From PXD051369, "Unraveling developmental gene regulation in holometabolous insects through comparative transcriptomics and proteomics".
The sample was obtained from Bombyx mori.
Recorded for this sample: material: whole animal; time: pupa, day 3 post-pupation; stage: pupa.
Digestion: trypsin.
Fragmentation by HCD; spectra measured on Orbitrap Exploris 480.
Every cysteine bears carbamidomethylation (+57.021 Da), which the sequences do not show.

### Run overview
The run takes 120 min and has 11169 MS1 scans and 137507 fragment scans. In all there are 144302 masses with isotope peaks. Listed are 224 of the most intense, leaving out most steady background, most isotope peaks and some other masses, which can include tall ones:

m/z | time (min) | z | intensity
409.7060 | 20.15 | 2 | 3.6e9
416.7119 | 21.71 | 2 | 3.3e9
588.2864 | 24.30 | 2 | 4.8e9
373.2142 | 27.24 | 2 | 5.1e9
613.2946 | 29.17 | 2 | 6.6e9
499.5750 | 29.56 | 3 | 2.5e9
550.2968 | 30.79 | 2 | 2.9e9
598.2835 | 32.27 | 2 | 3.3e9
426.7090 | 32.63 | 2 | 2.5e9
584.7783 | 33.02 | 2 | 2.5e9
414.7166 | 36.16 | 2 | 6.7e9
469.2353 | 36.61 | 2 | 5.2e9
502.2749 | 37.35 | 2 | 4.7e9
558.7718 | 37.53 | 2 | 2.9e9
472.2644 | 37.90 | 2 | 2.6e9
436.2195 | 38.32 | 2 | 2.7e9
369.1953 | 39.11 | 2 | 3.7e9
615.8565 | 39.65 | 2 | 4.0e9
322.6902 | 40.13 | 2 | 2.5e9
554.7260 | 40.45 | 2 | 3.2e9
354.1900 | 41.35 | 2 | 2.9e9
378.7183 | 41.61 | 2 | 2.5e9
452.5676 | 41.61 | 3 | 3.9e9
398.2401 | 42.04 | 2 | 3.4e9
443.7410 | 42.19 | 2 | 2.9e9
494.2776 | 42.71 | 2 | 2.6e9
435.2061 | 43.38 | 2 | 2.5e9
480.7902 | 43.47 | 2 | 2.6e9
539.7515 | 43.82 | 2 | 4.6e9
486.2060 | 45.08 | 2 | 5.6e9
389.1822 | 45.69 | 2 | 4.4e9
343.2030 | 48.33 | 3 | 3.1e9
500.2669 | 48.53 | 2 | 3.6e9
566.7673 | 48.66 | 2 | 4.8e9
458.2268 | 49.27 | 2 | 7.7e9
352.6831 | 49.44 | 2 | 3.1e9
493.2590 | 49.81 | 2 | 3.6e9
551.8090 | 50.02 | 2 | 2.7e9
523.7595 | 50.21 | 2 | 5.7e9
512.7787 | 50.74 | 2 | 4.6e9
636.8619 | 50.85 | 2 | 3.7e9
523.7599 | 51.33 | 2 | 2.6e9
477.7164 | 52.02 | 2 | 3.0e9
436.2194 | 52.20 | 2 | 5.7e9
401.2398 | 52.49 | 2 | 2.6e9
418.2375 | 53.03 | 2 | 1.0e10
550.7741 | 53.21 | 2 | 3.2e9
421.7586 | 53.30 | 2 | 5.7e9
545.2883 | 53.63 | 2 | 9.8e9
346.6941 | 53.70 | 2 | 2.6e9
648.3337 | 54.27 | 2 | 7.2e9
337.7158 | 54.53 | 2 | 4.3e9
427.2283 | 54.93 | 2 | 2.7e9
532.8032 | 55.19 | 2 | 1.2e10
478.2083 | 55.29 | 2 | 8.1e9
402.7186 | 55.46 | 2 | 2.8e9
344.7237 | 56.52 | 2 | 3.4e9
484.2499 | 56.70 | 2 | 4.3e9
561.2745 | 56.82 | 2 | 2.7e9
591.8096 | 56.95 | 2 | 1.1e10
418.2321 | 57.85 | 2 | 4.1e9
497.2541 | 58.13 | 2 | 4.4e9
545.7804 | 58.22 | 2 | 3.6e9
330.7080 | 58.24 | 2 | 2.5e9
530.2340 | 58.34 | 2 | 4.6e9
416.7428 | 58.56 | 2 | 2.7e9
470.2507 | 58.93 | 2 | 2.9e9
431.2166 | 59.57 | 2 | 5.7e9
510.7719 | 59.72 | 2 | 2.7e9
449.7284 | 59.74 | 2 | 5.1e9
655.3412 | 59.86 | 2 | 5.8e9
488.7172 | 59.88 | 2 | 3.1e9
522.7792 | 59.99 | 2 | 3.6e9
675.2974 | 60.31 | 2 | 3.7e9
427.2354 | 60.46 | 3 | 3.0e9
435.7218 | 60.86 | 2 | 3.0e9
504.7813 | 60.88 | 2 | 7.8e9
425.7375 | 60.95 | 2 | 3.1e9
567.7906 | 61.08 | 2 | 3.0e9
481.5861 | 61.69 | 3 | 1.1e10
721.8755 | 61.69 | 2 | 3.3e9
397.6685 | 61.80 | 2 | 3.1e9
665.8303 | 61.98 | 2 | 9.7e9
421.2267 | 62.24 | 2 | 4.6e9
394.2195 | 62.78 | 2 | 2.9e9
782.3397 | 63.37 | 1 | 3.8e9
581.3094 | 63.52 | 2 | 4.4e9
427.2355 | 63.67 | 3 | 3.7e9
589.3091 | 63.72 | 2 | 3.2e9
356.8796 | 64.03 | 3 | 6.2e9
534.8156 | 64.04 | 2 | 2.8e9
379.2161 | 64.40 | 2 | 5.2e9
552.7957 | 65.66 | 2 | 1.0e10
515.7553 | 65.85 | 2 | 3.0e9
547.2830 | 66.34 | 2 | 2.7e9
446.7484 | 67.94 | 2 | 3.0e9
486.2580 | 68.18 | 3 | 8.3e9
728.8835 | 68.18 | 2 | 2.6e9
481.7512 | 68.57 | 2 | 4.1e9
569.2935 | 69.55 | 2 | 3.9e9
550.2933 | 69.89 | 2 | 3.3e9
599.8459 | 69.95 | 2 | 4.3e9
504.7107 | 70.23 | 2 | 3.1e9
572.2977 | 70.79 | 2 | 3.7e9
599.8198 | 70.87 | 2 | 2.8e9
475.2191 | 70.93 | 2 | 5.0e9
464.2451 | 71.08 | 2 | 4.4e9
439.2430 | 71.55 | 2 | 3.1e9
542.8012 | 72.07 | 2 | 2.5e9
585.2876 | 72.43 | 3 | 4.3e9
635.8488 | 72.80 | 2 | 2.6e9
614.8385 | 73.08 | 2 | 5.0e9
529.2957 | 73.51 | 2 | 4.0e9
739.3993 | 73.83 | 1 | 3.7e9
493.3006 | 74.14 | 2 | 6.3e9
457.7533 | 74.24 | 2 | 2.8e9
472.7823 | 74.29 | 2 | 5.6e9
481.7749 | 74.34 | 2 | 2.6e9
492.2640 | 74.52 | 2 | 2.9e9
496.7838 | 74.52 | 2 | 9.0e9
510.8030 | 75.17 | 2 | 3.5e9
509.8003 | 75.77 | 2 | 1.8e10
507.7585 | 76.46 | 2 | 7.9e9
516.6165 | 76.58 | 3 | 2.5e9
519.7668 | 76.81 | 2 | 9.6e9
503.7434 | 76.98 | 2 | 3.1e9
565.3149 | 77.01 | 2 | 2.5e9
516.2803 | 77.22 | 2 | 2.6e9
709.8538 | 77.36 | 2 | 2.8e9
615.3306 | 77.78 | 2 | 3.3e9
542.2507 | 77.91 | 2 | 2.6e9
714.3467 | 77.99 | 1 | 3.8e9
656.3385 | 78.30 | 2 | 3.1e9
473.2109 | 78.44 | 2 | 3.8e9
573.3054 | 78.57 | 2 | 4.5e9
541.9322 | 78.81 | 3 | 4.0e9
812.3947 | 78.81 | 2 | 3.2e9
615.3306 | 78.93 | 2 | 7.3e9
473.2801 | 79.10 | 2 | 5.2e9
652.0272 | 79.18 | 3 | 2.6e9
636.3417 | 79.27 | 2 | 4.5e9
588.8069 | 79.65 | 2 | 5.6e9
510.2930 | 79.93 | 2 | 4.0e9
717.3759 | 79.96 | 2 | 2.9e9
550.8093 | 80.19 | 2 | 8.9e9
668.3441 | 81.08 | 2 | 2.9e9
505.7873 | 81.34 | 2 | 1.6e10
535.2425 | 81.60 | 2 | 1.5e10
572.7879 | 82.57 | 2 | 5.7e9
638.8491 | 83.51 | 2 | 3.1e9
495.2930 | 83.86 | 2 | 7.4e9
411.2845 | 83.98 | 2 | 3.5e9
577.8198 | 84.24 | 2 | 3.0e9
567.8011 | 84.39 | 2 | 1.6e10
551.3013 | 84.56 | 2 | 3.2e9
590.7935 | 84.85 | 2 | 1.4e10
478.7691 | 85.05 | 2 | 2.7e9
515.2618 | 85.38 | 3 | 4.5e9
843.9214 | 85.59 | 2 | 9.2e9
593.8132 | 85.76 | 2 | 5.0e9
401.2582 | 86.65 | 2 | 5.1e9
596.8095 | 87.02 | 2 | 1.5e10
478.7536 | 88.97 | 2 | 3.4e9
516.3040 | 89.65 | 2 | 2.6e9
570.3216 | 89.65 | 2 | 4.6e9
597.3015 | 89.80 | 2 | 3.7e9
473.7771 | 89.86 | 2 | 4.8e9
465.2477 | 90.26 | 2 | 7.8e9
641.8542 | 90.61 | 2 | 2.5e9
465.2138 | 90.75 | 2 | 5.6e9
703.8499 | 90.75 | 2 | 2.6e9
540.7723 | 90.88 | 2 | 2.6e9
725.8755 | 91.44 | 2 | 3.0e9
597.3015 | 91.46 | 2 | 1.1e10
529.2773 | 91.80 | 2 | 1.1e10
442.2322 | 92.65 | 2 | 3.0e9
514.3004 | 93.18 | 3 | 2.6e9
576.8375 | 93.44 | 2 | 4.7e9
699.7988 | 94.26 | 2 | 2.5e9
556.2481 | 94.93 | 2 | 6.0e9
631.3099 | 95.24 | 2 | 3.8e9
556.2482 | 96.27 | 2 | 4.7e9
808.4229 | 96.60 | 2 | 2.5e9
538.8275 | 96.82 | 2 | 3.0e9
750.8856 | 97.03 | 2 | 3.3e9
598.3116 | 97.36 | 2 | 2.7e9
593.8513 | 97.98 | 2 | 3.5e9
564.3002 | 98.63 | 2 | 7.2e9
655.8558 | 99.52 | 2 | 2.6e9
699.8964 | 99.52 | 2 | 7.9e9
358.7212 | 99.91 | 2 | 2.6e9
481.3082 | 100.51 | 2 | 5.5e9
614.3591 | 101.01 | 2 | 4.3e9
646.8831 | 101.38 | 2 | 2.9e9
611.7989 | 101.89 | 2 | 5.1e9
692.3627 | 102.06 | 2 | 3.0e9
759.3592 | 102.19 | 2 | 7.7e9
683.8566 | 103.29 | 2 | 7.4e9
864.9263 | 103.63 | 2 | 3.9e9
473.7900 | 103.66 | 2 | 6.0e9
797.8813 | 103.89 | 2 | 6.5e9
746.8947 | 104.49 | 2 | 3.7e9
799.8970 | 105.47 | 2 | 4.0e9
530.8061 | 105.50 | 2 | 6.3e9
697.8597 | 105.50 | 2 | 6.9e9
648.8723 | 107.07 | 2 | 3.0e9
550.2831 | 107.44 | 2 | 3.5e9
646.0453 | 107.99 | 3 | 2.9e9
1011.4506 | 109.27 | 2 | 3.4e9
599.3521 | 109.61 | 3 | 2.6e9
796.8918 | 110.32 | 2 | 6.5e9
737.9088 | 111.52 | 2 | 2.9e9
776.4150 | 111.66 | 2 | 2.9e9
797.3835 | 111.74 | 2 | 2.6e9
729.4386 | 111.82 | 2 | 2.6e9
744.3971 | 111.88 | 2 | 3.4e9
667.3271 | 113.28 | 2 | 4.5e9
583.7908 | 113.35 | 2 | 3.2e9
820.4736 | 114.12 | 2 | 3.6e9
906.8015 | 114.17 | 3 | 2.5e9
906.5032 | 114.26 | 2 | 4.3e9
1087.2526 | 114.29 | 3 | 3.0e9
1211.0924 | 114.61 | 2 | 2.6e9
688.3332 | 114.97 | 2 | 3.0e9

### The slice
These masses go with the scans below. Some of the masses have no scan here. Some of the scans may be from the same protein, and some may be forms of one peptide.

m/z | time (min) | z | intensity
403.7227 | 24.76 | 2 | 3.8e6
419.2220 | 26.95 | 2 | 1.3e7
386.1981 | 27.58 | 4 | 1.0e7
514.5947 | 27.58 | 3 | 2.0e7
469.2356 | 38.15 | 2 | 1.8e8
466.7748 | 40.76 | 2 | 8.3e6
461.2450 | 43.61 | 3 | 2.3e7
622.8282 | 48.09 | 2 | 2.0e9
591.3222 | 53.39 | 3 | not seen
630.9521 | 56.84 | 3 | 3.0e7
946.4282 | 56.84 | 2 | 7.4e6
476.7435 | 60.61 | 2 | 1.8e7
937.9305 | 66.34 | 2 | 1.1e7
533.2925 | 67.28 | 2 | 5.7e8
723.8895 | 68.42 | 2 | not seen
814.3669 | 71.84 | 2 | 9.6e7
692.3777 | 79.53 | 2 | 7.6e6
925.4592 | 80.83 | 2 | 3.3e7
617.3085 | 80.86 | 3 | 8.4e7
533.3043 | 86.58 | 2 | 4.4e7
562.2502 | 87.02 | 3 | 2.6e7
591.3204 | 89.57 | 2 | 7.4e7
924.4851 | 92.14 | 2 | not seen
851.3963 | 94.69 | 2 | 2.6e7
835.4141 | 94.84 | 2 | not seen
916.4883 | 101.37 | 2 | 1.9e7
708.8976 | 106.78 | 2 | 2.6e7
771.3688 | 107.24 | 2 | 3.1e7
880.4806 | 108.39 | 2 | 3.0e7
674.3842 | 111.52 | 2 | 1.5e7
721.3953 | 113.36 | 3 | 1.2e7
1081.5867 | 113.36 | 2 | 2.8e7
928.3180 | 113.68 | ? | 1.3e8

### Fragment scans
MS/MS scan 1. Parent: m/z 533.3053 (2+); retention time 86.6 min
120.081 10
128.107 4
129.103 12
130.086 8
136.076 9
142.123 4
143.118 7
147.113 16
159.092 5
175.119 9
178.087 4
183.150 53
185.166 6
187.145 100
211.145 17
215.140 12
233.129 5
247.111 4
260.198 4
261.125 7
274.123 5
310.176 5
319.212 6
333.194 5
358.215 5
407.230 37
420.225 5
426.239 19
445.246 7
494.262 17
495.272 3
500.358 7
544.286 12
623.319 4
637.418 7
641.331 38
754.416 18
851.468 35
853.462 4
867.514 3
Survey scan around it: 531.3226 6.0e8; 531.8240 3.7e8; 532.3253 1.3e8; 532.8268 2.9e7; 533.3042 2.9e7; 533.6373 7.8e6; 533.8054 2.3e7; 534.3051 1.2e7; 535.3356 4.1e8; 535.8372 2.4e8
Best candidate: TIPIFSPYK
Assignment confidence: 99%
Ion assignments: 120.081 imm. F, 129.103 y1-H2O, 130.086 y1-NH3, 136.076 imm. Y, 147.113 y1, 183.150 internal-IP-CO, 187.145 a2, 211.145 internal-IP, 215.140 b2, 233.129 internal-PY-CO, 261.125 internal-PY, 310.176 y2, 358.215 internal-PIF, 407.230 y3, 426.239 y7 2+, 445.246 internal-PIFS, 494.262 y4, 623.319 y5-H2O, 641.331 y5, 754.416 y6, 851.468 y7

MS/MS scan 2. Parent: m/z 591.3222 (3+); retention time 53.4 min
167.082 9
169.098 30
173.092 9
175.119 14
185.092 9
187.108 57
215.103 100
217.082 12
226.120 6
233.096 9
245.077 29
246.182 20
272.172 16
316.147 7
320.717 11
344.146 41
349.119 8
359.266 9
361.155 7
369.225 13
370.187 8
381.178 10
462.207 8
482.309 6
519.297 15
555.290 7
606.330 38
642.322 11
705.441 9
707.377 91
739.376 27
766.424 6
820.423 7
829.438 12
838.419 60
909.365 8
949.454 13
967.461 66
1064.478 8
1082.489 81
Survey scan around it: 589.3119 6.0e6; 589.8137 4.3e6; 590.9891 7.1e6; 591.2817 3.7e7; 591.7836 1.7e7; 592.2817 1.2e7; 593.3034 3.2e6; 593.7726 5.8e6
Best candidate: LPLRPQPETPSGPEPR picked at isotope +1
Assignment confidence: 90%
Ion assignments: 175.119 y1, 272.172 y2, 370.187 y7 2+, 555.290 y5, 642.322 y6, 705.441 b6, 739.376 y7, 829.438 y15 2+

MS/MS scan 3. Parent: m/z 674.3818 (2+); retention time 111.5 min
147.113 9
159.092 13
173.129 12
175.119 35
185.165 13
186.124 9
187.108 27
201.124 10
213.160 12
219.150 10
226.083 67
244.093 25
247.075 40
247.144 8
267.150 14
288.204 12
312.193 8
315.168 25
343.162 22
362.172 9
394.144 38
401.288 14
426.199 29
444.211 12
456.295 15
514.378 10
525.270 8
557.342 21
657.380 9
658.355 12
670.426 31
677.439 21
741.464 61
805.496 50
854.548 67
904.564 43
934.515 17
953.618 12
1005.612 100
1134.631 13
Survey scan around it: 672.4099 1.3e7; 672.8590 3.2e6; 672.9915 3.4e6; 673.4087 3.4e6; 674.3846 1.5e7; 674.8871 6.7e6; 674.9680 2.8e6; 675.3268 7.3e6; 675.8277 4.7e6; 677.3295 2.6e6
Best candidate: (ac)-SNVTVQYILLR
Assignment confidence: 90%
Ion assignments: 173.129 internal-VT-CO, 175.119 y1, 201.124 internal-VT, 226.083 b2-H2O, 244.093 b2, 288.204 y2, 315.168 a3, 343.162 b3, 401.288 y3, 426.199 b4-H2O, 444.211 b4, 514.378 y4, 525.270 b5-H2O, 677.439 y5, 805.496 y6, 904.564 y7, 1005.612 y8

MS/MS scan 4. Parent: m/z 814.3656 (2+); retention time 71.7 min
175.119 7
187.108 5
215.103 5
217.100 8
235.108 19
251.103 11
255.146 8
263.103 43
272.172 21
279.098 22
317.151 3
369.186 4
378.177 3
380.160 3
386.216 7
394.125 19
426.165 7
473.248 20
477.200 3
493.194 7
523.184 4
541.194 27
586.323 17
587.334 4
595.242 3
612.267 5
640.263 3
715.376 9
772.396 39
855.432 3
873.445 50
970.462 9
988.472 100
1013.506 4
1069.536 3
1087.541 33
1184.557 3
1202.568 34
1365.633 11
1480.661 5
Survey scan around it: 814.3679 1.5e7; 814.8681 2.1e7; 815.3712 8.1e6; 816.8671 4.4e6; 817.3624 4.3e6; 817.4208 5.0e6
Best candidate: FDYDVDTGEISNPR
Assignment confidence: 99%
Ion assignments: 175.119 y1, 187.108 internal-DV-CO, 215.103 internal-DV, 235.108 a2, 251.103 internal-DY-CO, 255.146 y2-NH3, 263.103 b2, 272.172 y2, 279.098 internal-DY, 369.186 y3-NH3, 386.216 y3, 394.125 internal-DYD, 426.165 b3, 473.248 y4, 493.194 internal-DYDV, 523.184 b4-H2O, 541.194 b4, 612.267 a5, 640.263 b5, 715.376 y6, 772.396 y7, 855.432 y8-H2O, 873.445 y8, 970.462 y9-H2O, 988.472 y9, 1069.536 y10-H2O, 1087.541 y10, 1184.557 y11-H2O, 1202.568 y11, 1365.633 y12, 1480.661 y13

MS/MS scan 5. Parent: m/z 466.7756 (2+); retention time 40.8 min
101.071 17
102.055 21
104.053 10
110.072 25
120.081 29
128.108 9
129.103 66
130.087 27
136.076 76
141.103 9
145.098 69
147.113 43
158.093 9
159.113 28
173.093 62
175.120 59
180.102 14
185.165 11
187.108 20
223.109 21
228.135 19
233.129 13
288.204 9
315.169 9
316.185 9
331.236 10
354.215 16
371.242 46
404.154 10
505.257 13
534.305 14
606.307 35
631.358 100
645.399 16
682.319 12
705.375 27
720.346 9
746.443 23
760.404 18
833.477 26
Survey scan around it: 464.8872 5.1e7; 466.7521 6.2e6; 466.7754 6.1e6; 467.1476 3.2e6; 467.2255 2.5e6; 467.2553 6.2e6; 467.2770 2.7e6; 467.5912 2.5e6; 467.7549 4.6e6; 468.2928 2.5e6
Best candidate: VSTSVQIAK
Assignment confidence: 99%
Ion assignments: 101.071 imm. Q, 129.103 y1-H2O, 130.087 y1-NH3, 147.113 y1, 159.113 a2, 187.108 b2, 331.236 y3, 645.399 y6, 746.443 y7, 833.477 y8

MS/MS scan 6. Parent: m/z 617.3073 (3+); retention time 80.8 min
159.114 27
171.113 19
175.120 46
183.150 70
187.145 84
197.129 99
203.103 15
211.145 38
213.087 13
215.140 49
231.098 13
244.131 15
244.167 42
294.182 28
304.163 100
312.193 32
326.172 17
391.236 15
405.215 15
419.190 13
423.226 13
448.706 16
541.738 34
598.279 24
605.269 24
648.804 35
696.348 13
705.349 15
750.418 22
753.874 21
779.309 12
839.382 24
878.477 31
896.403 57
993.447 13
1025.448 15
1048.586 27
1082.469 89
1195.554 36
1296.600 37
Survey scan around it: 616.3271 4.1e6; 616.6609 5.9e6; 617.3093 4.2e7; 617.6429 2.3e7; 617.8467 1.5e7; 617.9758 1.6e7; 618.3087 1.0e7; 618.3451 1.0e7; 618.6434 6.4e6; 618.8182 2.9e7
Best candidate: ITEPLTLGEGPHWDER
Assignment confidence: 99%
Ion assignments: 171.113 internal-LG, 175.120 y1, 183.150 internal-PL-CO, 187.145 a2, 197.129 b2-H2O, 203.103 internal-TE-CO, 211.145 internal-PL, 213.087 internal-TE-H2O, 215.140 b2, 231.098 internal-TE, 294.182 internal-PLT-H2O, 304.163 y2, 312.193 internal-PLT, 326.172 b3-H2O, 419.190 y3, 423.226 b4-H2O, 448.706 y7 2+, 541.738 y9 2+, 598.279 y10 2+, 605.269 y4, 648.804 y11 2+, 696.348 y12-H2O 2+, 705.349 y12 2+, 753.874 y13 2+, 839.382 y6, 896.403 y7, 1025.448 y8, 1082.469 y9, 1195.554 y10, 1296.600 y11
Another precursor seems to contribute: SVGIQYIEAVR/2 at m/z 617.84, with 244.131 b3, 750.418 y6, 878.477 y7, 1048.586 y9

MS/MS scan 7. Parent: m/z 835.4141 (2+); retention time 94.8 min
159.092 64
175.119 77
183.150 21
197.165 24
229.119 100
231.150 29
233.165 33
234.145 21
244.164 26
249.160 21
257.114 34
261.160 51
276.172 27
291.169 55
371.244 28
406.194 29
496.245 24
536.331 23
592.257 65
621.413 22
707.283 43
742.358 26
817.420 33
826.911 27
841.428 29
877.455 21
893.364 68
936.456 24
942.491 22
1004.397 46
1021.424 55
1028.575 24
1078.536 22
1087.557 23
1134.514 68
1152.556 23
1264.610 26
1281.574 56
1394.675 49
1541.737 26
Best candidate: KFLFIQWDGEDGSK
Assignment confidence: 99%
Ion assignments: 159.092 imm. W, 233.165 internal-FL-CO, 234.145 y2, 261.160 internal-FL, 276.172 b2, 291.169 y3, 371.244 b3-H2O, 406.194 y4, 536.331 b4, 592.257 y6, 707.283 y7, 826.911 parent-NH3 2+, 893.364 y8, 1004.397 y9-NH3, 1021.424 y9, 1134.514 y10, 1281.574 y11, 1394.675 y12, 1541.737 y13

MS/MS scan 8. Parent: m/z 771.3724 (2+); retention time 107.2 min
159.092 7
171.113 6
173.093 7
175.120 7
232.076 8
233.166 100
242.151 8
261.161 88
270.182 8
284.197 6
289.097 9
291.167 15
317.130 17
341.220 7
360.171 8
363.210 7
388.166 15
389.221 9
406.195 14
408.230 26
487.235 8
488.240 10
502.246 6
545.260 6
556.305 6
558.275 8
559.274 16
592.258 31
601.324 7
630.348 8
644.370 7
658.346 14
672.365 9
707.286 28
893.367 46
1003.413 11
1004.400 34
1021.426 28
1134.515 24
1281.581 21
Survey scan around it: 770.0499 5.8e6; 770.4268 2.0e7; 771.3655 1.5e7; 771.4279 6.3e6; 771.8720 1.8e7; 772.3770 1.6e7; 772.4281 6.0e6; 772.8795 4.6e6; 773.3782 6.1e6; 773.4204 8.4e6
Compared with scan 7, the neutral mass is about 128.08 Da lighter. Shared peaks include that scan's y3, y4, y6, y7, y8, y9, y10 and y11.
Best candidate: FLFIQWDGEDGSK
Assignment confidence: 90%
Ion assignments: 159.092 imm. W, 233.166 a2, 242.151 internal-IQ, 261.161 b2, 291.167 y3, 389.221 internal-FIQ, 406.195 y4, 408.230 b3, 592.258 y6, 707.286 y7, 893.367 y8, 1003.413 y9-H2O, 1004.400 y9-NH3, 1021.426 y9, 1134.515 y10, 1281.581 y11

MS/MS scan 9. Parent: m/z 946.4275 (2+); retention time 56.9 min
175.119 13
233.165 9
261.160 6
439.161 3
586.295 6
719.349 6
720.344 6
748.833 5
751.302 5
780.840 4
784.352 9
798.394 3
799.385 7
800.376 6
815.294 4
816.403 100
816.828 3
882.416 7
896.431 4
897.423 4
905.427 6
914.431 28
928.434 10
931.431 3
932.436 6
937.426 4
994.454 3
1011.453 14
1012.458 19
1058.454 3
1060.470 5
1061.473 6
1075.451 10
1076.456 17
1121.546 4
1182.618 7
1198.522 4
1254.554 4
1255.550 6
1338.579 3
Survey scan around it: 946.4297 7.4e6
Best candidate: LFAGTM(ox)GHEDPPGNFER picked at isotope +1
Assignment confidence: 90%
Ion assignments: 175.119 y1, 233.165 a2, 261.160 b2, 439.161 internal-GHED, 719.349 y6, 798.394 y7-H2O, 816.403 y7, 896.431 b9-CH4SO, 931.431 y8, 932.436 y8 iso1, 1011.453 b10-CH4SO, 1012.458 b10-CH4SO iso1, 1060.470 y9, 1061.473 y9 iso1, 1075.451 b10, 1076.456 b10 iso1, 1254.554 y11, 1255.550 y11 iso1

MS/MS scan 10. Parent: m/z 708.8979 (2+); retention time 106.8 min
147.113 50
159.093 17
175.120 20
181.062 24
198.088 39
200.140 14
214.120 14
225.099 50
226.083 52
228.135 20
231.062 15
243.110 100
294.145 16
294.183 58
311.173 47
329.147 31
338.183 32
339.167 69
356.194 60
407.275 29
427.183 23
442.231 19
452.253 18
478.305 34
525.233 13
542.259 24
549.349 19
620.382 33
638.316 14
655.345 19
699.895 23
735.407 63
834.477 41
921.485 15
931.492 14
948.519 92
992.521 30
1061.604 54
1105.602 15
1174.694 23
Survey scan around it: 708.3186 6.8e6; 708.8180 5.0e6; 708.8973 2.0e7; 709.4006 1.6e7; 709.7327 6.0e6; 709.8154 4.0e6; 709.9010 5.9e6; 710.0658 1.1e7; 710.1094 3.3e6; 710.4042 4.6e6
Best candidate: QNLLNVDAAALFK
Assignment confidence: 99%
Ion assignments: 147.113 y1, 200.140 internal-NL-CO, 214.120 internal-NV, 225.099 b2-H2O, 226.083 b2-NH3, 228.135 internal-NL, 243.110 b2, 294.183 y2, 329.147 internal-NVD, 338.183 b3-H2O, 339.167 b3-NH3, 356.194 b3, 442.231 internal-LNVD, 452.253 b4-NH3, 478.305 y4, 620.382 y6, 699.895 parent-H2O 2+, 735.407 y7, 834.477 y8, 921.485 b9-H2O, 931.492 y9-NH3, 948.519 y9, 992.521 b10-H2O, 1061.604 y10, 1105.602 b11-H2O, 1174.694 y11

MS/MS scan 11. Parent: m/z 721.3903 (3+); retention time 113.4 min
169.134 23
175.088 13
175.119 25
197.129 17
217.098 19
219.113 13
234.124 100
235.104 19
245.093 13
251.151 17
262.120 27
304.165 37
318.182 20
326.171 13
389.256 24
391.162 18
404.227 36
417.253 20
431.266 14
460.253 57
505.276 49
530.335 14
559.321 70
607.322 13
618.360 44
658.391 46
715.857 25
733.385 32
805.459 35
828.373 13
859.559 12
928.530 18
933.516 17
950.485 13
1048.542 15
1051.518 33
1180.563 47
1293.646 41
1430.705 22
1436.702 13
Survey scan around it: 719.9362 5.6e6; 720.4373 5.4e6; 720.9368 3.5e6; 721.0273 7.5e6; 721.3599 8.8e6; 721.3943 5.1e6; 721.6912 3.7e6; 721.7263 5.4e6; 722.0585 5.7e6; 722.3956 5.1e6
Best candidate: VGFILPVEGTTDQFVVGVER
Assignment confidence: 99%
Ion assignments: 175.119 y1, 304.165 b3, 318.182 internal-GFI, 326.171 internal-PVE, 389.256 a4, 417.253 b4, 431.266 internal-GFIL, 460.253 y4, 530.335 b5, 559.321 y5, 658.391 y6, 805.459 y7, 933.516 y8, 1048.542 y9, 1436.702 y13
Another precursor seems to contribute: NFELNIHLEGNFDLTGATR/3 at m/z 721.03, with 262.120 b2, 391.162 b3, 404.227 y4, 505.276 y5, 618.360 y6, 733.385 y7, 1051.518 y10, 1180.563 y11, 1293.646 y12, 1430.705 y13

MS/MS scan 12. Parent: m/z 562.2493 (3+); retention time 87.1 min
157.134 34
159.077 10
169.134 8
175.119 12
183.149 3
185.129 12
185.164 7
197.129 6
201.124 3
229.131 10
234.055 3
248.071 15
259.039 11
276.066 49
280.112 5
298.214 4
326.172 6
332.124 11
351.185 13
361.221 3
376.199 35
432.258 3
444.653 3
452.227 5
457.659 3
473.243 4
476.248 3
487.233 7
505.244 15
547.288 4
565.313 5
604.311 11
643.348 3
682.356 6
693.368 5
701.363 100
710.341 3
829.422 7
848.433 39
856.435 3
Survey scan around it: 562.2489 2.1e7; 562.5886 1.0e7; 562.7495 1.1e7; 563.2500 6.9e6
Best candidate: unidentified

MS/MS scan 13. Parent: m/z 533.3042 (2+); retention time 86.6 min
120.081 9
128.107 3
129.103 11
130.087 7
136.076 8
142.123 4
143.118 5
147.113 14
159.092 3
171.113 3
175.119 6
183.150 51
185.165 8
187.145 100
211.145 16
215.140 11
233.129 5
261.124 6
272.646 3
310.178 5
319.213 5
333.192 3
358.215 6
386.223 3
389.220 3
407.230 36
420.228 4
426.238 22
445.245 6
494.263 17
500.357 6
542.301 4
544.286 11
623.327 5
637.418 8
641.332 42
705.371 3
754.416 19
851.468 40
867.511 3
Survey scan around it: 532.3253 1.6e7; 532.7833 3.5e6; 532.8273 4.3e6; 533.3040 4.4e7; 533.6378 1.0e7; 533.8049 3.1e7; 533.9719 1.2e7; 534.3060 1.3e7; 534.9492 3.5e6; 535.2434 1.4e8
The same precursor as scan 1 and at about the same time. Shared peaks include that scan's y1, y2, y3, y4, y5, y6, y7 and y7 2+.
Best candidate: TIPIFSPYK
Assignment confidence: 99%
Ion assignments: 120.081 imm. F, 129.103 y1-H2O, 130.087 y1-NH3, 136.076 imm. Y, 147.113 y1, 183.150 internal-IP-CO, 187.145 a2, 211.145 internal-IP, 215.140 b2, 233.129 internal-PY-CO, 261.124 internal-PY, 310.178 y2, 358.215 internal-PIF, 389.220 y3-H2O, 407.230 y3, 426.238 y7 2+, 445.245 internal-PIFS, 494.263 y4, 542.301 internal-PIFSP, 623.327 y5-H2O, 641.332 y5, 754.416 y6, 851.468 y7

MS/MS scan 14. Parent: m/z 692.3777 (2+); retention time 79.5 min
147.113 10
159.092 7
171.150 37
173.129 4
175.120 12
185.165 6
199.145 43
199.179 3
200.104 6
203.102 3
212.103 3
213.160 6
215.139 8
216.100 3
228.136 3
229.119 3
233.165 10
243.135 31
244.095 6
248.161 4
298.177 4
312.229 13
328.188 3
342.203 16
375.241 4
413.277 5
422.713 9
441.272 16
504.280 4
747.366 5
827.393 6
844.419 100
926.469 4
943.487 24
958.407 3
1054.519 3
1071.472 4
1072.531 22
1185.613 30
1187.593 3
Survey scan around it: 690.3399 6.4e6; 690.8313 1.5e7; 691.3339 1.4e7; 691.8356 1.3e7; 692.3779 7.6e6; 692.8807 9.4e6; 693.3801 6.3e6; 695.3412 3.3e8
Best candidate: VVLEVPNEESLR
Assignment confidence: 99%
Ion assignments: 171.150 a2, 175.120 y1, 185.165 internal-VL-CO, 199.145 b2, 212.103 internal-PN, 213.160 internal-VL, 215.139 internal-LE-CO, 216.100 internal-NE-CO, 229.119 internal-EV, 243.135 internal-LE, 244.095 internal-NE, 312.229 b3, 342.203 internal-VLE, 375.241 y3, 413.277 a4, 422.713 y7 2+, 441.272 b4, 504.280 y4, 747.366 y6, 827.393 y7-NH3, 844.419 y7, 926.469 y8-NH3, 943.487 y8, 1054.519 y9-H2O, 1072.531 y9, 1185.613 y10

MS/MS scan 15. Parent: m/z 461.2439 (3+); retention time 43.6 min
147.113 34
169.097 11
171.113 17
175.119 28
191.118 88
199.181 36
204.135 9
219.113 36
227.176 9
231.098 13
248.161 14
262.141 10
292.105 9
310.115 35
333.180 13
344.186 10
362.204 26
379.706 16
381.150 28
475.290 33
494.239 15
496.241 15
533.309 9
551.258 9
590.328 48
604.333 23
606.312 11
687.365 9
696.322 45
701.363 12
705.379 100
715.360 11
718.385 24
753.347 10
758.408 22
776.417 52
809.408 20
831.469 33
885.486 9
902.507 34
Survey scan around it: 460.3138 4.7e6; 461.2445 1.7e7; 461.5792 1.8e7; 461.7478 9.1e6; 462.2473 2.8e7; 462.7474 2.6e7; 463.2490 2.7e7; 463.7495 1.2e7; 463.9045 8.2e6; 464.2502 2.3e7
Best candidate: AVDGHALQGASSIR
Assignment confidence: 99%
Ion assignments: 171.113 b2, 175.119 y1, 310.115 internal-DGH, 381.150 internal-DGHA, 533.309 y5, 551.258 b6, 590.328 y6, 606.312 y12 2+, 701.363 y7-NH3, 718.385 y7, 831.469 y8, 885.486 y9-NH3, 902.507 y9
Another precursor seems to contribute: ILAEYADK/2 at m/z 461.75, with 147.113 y1, 227.176 b2, 262.141 y2, 333.180 y3, 496.241 y4, 696.322 y6, 809.408 y7

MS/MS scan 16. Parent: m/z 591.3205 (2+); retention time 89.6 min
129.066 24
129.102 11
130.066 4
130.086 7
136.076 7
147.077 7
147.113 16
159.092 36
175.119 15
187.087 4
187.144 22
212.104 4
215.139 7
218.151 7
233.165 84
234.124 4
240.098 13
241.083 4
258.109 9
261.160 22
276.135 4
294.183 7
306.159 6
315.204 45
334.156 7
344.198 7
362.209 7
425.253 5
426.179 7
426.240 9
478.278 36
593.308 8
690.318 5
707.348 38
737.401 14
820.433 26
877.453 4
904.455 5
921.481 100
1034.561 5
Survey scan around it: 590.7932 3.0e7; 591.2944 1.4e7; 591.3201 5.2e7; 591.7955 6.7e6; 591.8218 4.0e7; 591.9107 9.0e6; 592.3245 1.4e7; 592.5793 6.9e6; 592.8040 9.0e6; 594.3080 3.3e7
Best candidate: FITLNDGFVR
Assignment confidence: 99%
Ion assignments: 175.119 y1, 187.144 internal-IT-CO, 215.139 internal-IT, 233.165 a2, 261.160 b2, 344.198 b3-H2O, 362.209 b3, 478.278 y4, 593.308 y5, 690.318 y6-NH3, 707.348 y6, 820.433 y7, 904.455 y8-NH3, 921.481 y8, 1034.561 y9

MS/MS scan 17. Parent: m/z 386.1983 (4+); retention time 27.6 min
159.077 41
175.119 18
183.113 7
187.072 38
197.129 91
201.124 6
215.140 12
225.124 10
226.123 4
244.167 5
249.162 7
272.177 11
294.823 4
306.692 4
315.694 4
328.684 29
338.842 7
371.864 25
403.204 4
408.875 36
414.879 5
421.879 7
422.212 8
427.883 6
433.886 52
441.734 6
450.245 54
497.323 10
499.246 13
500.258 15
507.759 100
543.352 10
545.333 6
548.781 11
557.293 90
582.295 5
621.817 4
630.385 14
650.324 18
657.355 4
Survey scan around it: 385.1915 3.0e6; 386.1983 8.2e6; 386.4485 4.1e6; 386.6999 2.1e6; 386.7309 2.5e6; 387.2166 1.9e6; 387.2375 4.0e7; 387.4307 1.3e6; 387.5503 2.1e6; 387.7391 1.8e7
Best candidate: ELGEVDKDRPNNR
Assignment confidence: 99%
Ion assignments: 159.077 internal-GE-CO, 175.119 y1, 187.072 internal-GE, 215.140 a2, 225.124 b2-H2O, 328.684 y5 2+, 338.842 y8 3+, 371.864 y9 3+, 403.204 y3, 414.879 y10 3+, 433.886 y11 3+, 441.734 y7-NH3 2+, 450.245 y7 2+, 499.246 y8-NH3 2+, 500.258 y4, 507.759 y8 2+, 548.781 y9-NH3 2+, 557.293 y9 2+, 621.817 y10 2+, 650.324 y11 2+

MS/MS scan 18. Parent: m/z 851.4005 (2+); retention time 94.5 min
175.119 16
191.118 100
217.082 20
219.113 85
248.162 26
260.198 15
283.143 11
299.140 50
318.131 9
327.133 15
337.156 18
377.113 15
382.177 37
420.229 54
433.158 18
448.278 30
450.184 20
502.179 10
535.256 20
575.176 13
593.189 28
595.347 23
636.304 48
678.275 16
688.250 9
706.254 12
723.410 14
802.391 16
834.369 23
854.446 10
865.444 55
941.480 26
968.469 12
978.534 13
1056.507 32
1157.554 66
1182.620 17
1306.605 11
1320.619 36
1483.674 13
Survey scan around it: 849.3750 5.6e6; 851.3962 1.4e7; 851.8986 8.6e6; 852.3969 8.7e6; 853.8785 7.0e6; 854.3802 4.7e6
Best candidate: AFYYTDSMQFSITK
Assignment confidence: 99%
Ion assignments: 191.118 a2, 217.082 internal-TD, 219.113 b2, 248.162 y2, 299.140 internal-YY-CO, 327.133 internal-YY, 382.177 b3, 448.278 y4, 595.347 y5, 723.410 y6, 854.446 y7, 941.480 y8, 1056.507 y9, 1157.554 y10, 1320.619 y11, 1483.674 y12

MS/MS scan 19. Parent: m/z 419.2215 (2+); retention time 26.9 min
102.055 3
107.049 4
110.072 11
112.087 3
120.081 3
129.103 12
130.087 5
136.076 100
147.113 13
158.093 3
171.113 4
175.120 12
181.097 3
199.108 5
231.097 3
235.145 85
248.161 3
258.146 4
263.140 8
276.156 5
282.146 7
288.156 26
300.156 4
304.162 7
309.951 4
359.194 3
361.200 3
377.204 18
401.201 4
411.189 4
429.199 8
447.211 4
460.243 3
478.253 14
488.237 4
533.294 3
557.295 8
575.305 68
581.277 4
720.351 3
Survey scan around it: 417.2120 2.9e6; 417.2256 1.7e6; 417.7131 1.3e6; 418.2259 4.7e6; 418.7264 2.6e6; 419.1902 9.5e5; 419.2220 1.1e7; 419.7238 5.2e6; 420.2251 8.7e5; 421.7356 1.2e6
Best candidate: YVPTTEK
Assignment confidence: 99%
Ion assignments: 102.055 imm. E, 129.103 y1-H2O, 130.087 y1-NH3, 136.076 imm. Y, 147.113 y1, 171.113 internal-PT-CO, 181.097 internal-PT-H2O, 199.108 internal-PT, 231.097 internal-TE, 235.145 a2, 258.146 y2-H2O, 263.140 b2, 276.156 y2, 282.146 internal-PTT-H2O, 288.156 y5 2+, 300.156 internal-PTT, 359.194 y3-H2O, 377.204 y3, 429.199 internal-PTTE, 460.243 y4-H2O, 478.253 y4, 557.295 y5-H2O, 575.305 y5

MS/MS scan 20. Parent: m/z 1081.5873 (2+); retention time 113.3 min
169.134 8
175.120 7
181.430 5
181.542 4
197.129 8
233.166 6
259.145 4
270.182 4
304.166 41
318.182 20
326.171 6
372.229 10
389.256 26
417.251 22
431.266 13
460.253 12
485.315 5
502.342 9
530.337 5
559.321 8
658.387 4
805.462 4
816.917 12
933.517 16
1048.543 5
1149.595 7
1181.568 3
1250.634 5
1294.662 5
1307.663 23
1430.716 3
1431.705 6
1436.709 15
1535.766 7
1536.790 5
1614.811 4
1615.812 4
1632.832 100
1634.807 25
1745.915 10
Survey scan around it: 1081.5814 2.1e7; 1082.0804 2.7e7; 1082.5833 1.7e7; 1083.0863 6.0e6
Same neutral mass as scan 11, at another charge and at about the same time. The peaks in common include that scan's y1, y4, y5, y6, y7, y8, y9 and y13.
Best candidate: VGFILPVEGTTDQFVVGVER
Assignment confidence: 90%
Ion assignments: 169.134 internal-PV-CO, 175.120 y1, 197.129 internal-PV, 304.166 b3, 318.182 internal-GFI, 326.171 internal-PVE, 389.256 a4, 417.251 b4, 431.266 internal-GFIL, 460.253 y4, 502.342 a5, 530.337 b5, 559.321 y5, 658.387 y6, 805.462 y7, 816.917 y15 2+, 933.517 y8, 1048.543 y9, 1149.595 y10, 1250.634 y11, 1307.663 y12, 1436.709 y13, 1535.766 y14, 1614.811 y15-H2O, 1615.812 y15-NH3, 1632.832 y15, 1745.915 y16

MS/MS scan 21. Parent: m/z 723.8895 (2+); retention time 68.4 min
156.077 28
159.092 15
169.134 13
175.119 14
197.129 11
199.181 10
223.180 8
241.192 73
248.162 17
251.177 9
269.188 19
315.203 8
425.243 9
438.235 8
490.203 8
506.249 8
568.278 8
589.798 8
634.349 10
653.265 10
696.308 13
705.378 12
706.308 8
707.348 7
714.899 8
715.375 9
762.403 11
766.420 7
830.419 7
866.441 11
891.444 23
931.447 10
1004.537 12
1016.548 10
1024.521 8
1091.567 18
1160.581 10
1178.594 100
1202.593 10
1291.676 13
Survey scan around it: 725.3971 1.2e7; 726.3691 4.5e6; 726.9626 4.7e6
Best candidate: no reliable match

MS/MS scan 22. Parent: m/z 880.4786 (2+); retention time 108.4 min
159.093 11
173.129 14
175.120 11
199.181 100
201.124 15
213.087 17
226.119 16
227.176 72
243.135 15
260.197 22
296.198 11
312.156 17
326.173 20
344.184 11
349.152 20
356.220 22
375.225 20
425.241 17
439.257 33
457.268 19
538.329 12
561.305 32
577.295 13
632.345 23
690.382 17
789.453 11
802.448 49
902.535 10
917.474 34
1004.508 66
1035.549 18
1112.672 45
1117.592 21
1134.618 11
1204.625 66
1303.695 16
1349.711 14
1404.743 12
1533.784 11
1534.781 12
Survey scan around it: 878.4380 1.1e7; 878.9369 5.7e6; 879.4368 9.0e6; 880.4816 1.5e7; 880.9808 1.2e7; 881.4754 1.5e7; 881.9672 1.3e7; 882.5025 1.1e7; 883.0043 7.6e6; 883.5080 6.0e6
Best candidate: IIETVSLSN(deam)GLAWDLK
Assignment confidence: 99%
Ion assignments: 159.093 imm. W, 173.129 internal-TV-CO, 199.181 a2, 201.124 internal-TV, 227.176 b2, 243.135 internal-IE, 260.197 y2, 326.173 internal-IET-H2O, 344.184 internal-IET, 356.220 b3, 375.225 y3, 439.257 b4-H2O, 457.268 b4, 538.329 b5-H2O, 561.305 y4, 632.345 y5, 802.448 y7, 917.474 y8, 1004.508 y9, 1117.592 y10, 1204.625 y11, 1303.695 y12, 1404.743 y13, 1533.784 y14, 1534.781 y14 iso1

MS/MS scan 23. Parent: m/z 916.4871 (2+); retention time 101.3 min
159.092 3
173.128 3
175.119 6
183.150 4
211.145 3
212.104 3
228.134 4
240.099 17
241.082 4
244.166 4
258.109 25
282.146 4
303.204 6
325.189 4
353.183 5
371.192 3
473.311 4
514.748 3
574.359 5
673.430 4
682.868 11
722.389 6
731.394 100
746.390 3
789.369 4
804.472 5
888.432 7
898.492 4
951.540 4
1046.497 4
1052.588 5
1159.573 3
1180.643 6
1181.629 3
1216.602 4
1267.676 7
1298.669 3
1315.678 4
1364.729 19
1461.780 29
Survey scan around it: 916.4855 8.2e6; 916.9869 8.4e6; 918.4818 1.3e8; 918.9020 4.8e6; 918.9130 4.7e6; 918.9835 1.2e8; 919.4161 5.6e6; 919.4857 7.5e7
Best candidate: EQLPPSGATFMVTGLGVK
Assignment confidence: 99%
Ion assignments: 183.150 internal-LP-CO, 211.145 internal-LP, 228.134 internal-GLG, 240.099 b2-H2O, 241.082 b2-NH3, 258.109 b2, 282.146 internal-PPS, 303.204 y3, 353.183 b3-H2O, 371.192 b3, 473.311 y5, 574.359 y6, 673.430 y7, 682.868 y14 2+, 722.389 y15-H2O 2+, 731.394 y15 2+, 804.472 y8, 951.540 y9, 1052.588 y10, 1180.643 y12, 1267.676 y13, 1364.729 y14, 1461.780 y15

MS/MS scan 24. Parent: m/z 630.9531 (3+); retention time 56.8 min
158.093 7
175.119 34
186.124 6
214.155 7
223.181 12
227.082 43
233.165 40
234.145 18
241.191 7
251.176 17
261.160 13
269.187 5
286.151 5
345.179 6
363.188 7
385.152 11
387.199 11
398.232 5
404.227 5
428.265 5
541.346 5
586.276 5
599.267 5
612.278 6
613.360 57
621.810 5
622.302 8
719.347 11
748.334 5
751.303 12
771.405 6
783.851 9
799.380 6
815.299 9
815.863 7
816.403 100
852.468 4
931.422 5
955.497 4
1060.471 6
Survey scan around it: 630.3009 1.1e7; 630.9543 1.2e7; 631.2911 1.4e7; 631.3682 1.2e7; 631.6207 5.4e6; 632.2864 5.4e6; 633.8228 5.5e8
Best candidate: LFAGTM(ox)GHEDPPGNFER
Assignment confidence: 99%
Ion assignments: 158.093 y1-NH3, 175.119 y1, 233.165 a2, 261.160 b2, 286.151 y2-H2O, 599.267 y10 2+, 622.302 y5, 719.347 y6, 799.380 y7-NH3, 816.403 y7, 931.422 y8, 1060.471 y9

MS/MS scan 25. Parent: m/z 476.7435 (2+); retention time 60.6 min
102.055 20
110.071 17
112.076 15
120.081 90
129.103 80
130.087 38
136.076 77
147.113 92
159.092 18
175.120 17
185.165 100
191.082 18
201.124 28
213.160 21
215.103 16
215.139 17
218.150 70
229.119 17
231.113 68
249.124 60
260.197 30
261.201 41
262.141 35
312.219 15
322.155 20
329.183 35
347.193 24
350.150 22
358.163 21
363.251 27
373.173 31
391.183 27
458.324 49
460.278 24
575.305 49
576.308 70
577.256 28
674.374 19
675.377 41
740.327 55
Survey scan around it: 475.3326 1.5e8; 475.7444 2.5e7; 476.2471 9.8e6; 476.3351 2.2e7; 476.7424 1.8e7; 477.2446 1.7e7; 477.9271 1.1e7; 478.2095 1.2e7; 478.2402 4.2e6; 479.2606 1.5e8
Best candidate: LVYWEDK
Assignment confidence: 99%
Ion assignments: 102.055 imm. E, 129.103 y1-H2O, 130.087 y1-NH3, 136.076 imm. Y, 147.113 y1, 159.092 imm. W, 185.165 a2, 213.160 b2, 262.141 y2, 373.173 y3-H2O, 391.183 y3, 740.327 y5

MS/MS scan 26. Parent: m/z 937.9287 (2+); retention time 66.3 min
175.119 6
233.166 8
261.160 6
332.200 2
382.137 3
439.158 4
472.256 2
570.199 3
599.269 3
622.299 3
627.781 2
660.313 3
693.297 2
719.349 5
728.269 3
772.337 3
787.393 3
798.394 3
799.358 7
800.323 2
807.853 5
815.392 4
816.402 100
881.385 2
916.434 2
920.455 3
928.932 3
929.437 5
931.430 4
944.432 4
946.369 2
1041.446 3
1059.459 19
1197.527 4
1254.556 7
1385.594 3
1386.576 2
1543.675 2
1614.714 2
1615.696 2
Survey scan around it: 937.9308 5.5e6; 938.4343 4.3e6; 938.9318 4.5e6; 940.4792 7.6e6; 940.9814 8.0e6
Compared with scan 24, this peptide measures about 15.99 Da lighter. Recurring here: scan 24's b2, y1, y5, y6, y7, y8 and y10 2+.
Best candidate: LFAGTMGHEDPPGNFER
Assignment confidence: 99%
Ion assignments: 175.119 y1, 233.166 a2, 261.160 b2, 332.200 b3, 382.137 internal-HED, 439.158 internal-GHED, 472.256 b5-H2O, 599.269 y10 2+, 622.299 y5, 627.781 y11 2+, 660.313 b7-H2O, 693.297 y12 2+, 719.349 y6, 772.337 y14 2+, 787.393 a8, 798.394 y7-H2O, 807.853 y15 2+, 815.392 b8, 816.402 y7, 881.385 y16 2+, 916.434 a9, 928.932 parent-H2O 2+, 929.437 parent-H2O 2+ iso1, 931.430 y8, 944.432 b9, 1041.446 b10-H2O, 1059.459 b10, 1197.527 y10, 1254.556 y11, 1385.594 y12, 1543.675 y14, 1614.714 y15

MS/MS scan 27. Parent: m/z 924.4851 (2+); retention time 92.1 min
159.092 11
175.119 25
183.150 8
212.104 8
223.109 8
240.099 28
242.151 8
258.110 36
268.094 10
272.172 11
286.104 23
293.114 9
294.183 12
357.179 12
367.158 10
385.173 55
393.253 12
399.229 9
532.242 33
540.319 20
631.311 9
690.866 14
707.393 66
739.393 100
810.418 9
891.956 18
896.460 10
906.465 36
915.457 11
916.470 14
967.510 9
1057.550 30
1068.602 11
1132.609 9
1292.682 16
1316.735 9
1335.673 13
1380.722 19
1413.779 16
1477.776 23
Against scan 23, the neutral mass is about 16.00 Da heavier. The peaks in common include that scan's b2. Moved by the same mass, divided by the ion's charge: scan 23's y14 to 1380.722, y14 2+ to 690.866, y15 to 1477.776, y15 2+ to 739.393.
Best candidate: EQLPPSGATFM(ox)VTGLGVK
Assignment confidence: 60%
Other contenders: another sequence or form (40%)
Ion assignments: 240.099 b2-H2O, 258.110 b2, 690.866 y14 2+, 707.393 y15-CH4SO 2+, 739.393 y15 2+, 1380.722 y14, 1413.779 y15-CH4SO, 1477.776 y15

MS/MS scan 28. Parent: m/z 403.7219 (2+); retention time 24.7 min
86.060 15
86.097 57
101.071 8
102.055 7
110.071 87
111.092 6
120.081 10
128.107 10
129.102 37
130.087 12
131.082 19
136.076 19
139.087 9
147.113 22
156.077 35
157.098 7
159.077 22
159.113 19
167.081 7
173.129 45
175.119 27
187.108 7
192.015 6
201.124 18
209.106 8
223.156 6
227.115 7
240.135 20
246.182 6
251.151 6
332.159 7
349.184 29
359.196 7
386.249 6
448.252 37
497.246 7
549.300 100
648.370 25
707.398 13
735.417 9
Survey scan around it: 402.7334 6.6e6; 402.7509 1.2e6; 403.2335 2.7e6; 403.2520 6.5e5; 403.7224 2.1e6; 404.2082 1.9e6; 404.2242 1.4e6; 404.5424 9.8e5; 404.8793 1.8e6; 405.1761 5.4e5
Best candidate: ASVTVSSR
Assignment confidence: 90%
Ion assignments: 131.082 a2, 159.077 b2, 175.119 y1, 240.135 b3-H2O, 332.159 y3-NH3, 349.184 y3, 359.196 b4, 448.252 y4, 549.300 y5, 648.370 y6

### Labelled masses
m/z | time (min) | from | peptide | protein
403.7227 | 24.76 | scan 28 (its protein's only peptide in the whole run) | ASVTVSSR | Uncharacterized protein (A0A8R2GCB9) (rests on one peptide)
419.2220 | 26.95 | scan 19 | YVPTTEK | Regucalcin (A0A8R2APY2)
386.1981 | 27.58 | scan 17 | ELGEVDKDRPNNR | Regucalcin (A0A8R2APY2)
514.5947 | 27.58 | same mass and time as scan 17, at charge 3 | ELGEVDKDRPNNR | Regucalcin (A0A8R2APY2)
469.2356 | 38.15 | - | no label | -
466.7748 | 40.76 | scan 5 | VSTSVQIAK | EN protein binding/engrailed nuclear homeoprotein-regulated protein (Q2F6A2)
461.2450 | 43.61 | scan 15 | AVDGHALQGASSIR | Protein THEM6 (A0A8R1WKQ2)
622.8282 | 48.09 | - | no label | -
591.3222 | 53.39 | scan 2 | LPLRPQPETPSGPEPR picked at isotope +1 | EN protein binding/engrailed nuclear homeoprotein-regulated protein (Q2F6A2)
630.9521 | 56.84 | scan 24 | LFAGTM(ox)GHEDPPGNFER | Regucalcin (A0A8R2APY2)
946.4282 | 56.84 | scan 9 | LFAGTM(ox)GHEDPPGNFER picked at isotope +1 | Regucalcin (A0A8R2APY2)
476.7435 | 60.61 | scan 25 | LVYWEDK | Protein THEM6 (A0A8R1WKQ2)
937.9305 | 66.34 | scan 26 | LFAGTMGHEDPPGNFER | Regucalcin (A0A8R2APY2)
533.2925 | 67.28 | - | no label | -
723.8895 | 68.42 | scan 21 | no label | -
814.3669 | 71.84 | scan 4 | FDYDVDTGEISNPR | Regucalcin (A0A8R2APY2)
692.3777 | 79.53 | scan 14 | VVLEVPNEESLR | peptidyl-tRNA hydrolase (A0A8R1WJG8)
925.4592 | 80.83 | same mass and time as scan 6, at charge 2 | ITEPLTLGEGPHWDER | Regucalcin (A0A8R2APY2)
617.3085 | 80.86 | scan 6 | ITEPLTLGEGPHWDER | Regucalcin (A0A8R2APY2)
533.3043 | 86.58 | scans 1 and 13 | TIPIFSPYK | Protein THEM6 (A0A8R1WKQ2)
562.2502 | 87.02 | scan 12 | no label | -
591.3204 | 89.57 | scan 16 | FITLNDGFVR | Protein THEM6 (A0A8R1WKQ2)
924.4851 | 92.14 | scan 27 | EQLPPSGATFM(ox)VTGLGVK (uncertain) | Regucalcin (A0A8R2APY2), if the peptide is right
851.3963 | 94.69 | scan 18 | AFYYTDSMQFSITK | Regucalcin (A0A8R2APY2)
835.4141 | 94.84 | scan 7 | KFLFIQWDGEDGSK | Regucalcin (A0A8R2APY2)
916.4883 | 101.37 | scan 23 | EQLPPSGATFMVTGLGVK | Regucalcin (A0A8R2APY2)
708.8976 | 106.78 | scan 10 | QNLLNVDAAALFK | Protein THEM6 (A0A8R1WKQ2)
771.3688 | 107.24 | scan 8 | FLFIQWDGEDGSK | Regucalcin (A0A8R2APY2)
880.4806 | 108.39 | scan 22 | IIETVSLSN(deam)GLAWDLK | Regucalcin (A0A8R2APY2)
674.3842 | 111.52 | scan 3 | (ac)-SNVTVQYILLR | peptidyl-tRNA hydrolase (A0A8R1WJG8)
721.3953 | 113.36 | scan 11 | VGFILPVEGTTDQFVVGVER | Regucalcin (A0A8R2APY2)
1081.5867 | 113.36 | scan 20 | VGFILPVEGTTDQFVVGVER | Regucalcin (A0A8R2APY2)
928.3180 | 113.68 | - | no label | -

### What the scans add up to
- Scans 1, 10, 13, 15, 16 and 25: 5 peptides of Protein THEM6 (A0A8R1WKQ2). These scans cover residues 90-103, 107-115, 120-126, 134-143 and 150-162 of its 195 residues.
- Scans 2 and 5: 2 peptides of EN protein binding/engrailed nuclear homeoprotein-regulated protein (692810, Q2F6A2). These scans cover residues 38-46 and 285-300 of its 560 residues.
- Scans 3 and 14: 2 peptides of peptidyl-tRNA hydrolase (101738527, A0A8R1WJG8). These scans cover residues 2-12 and 60-71 of its 126 residues.
- Scans 4, 6, 7, 8, 9, 11, 17, 18, 19, 20, 22, 23, 24 and 26: 11 peptides of Regucalcin (101745878, A0A8R2APY2). These scans cover residues 8-23, 40-46, 56-89, 95-107, 119-135, 154-169, 172-199 and 280-297 of its 306 residues. Scan 27 may belong here too.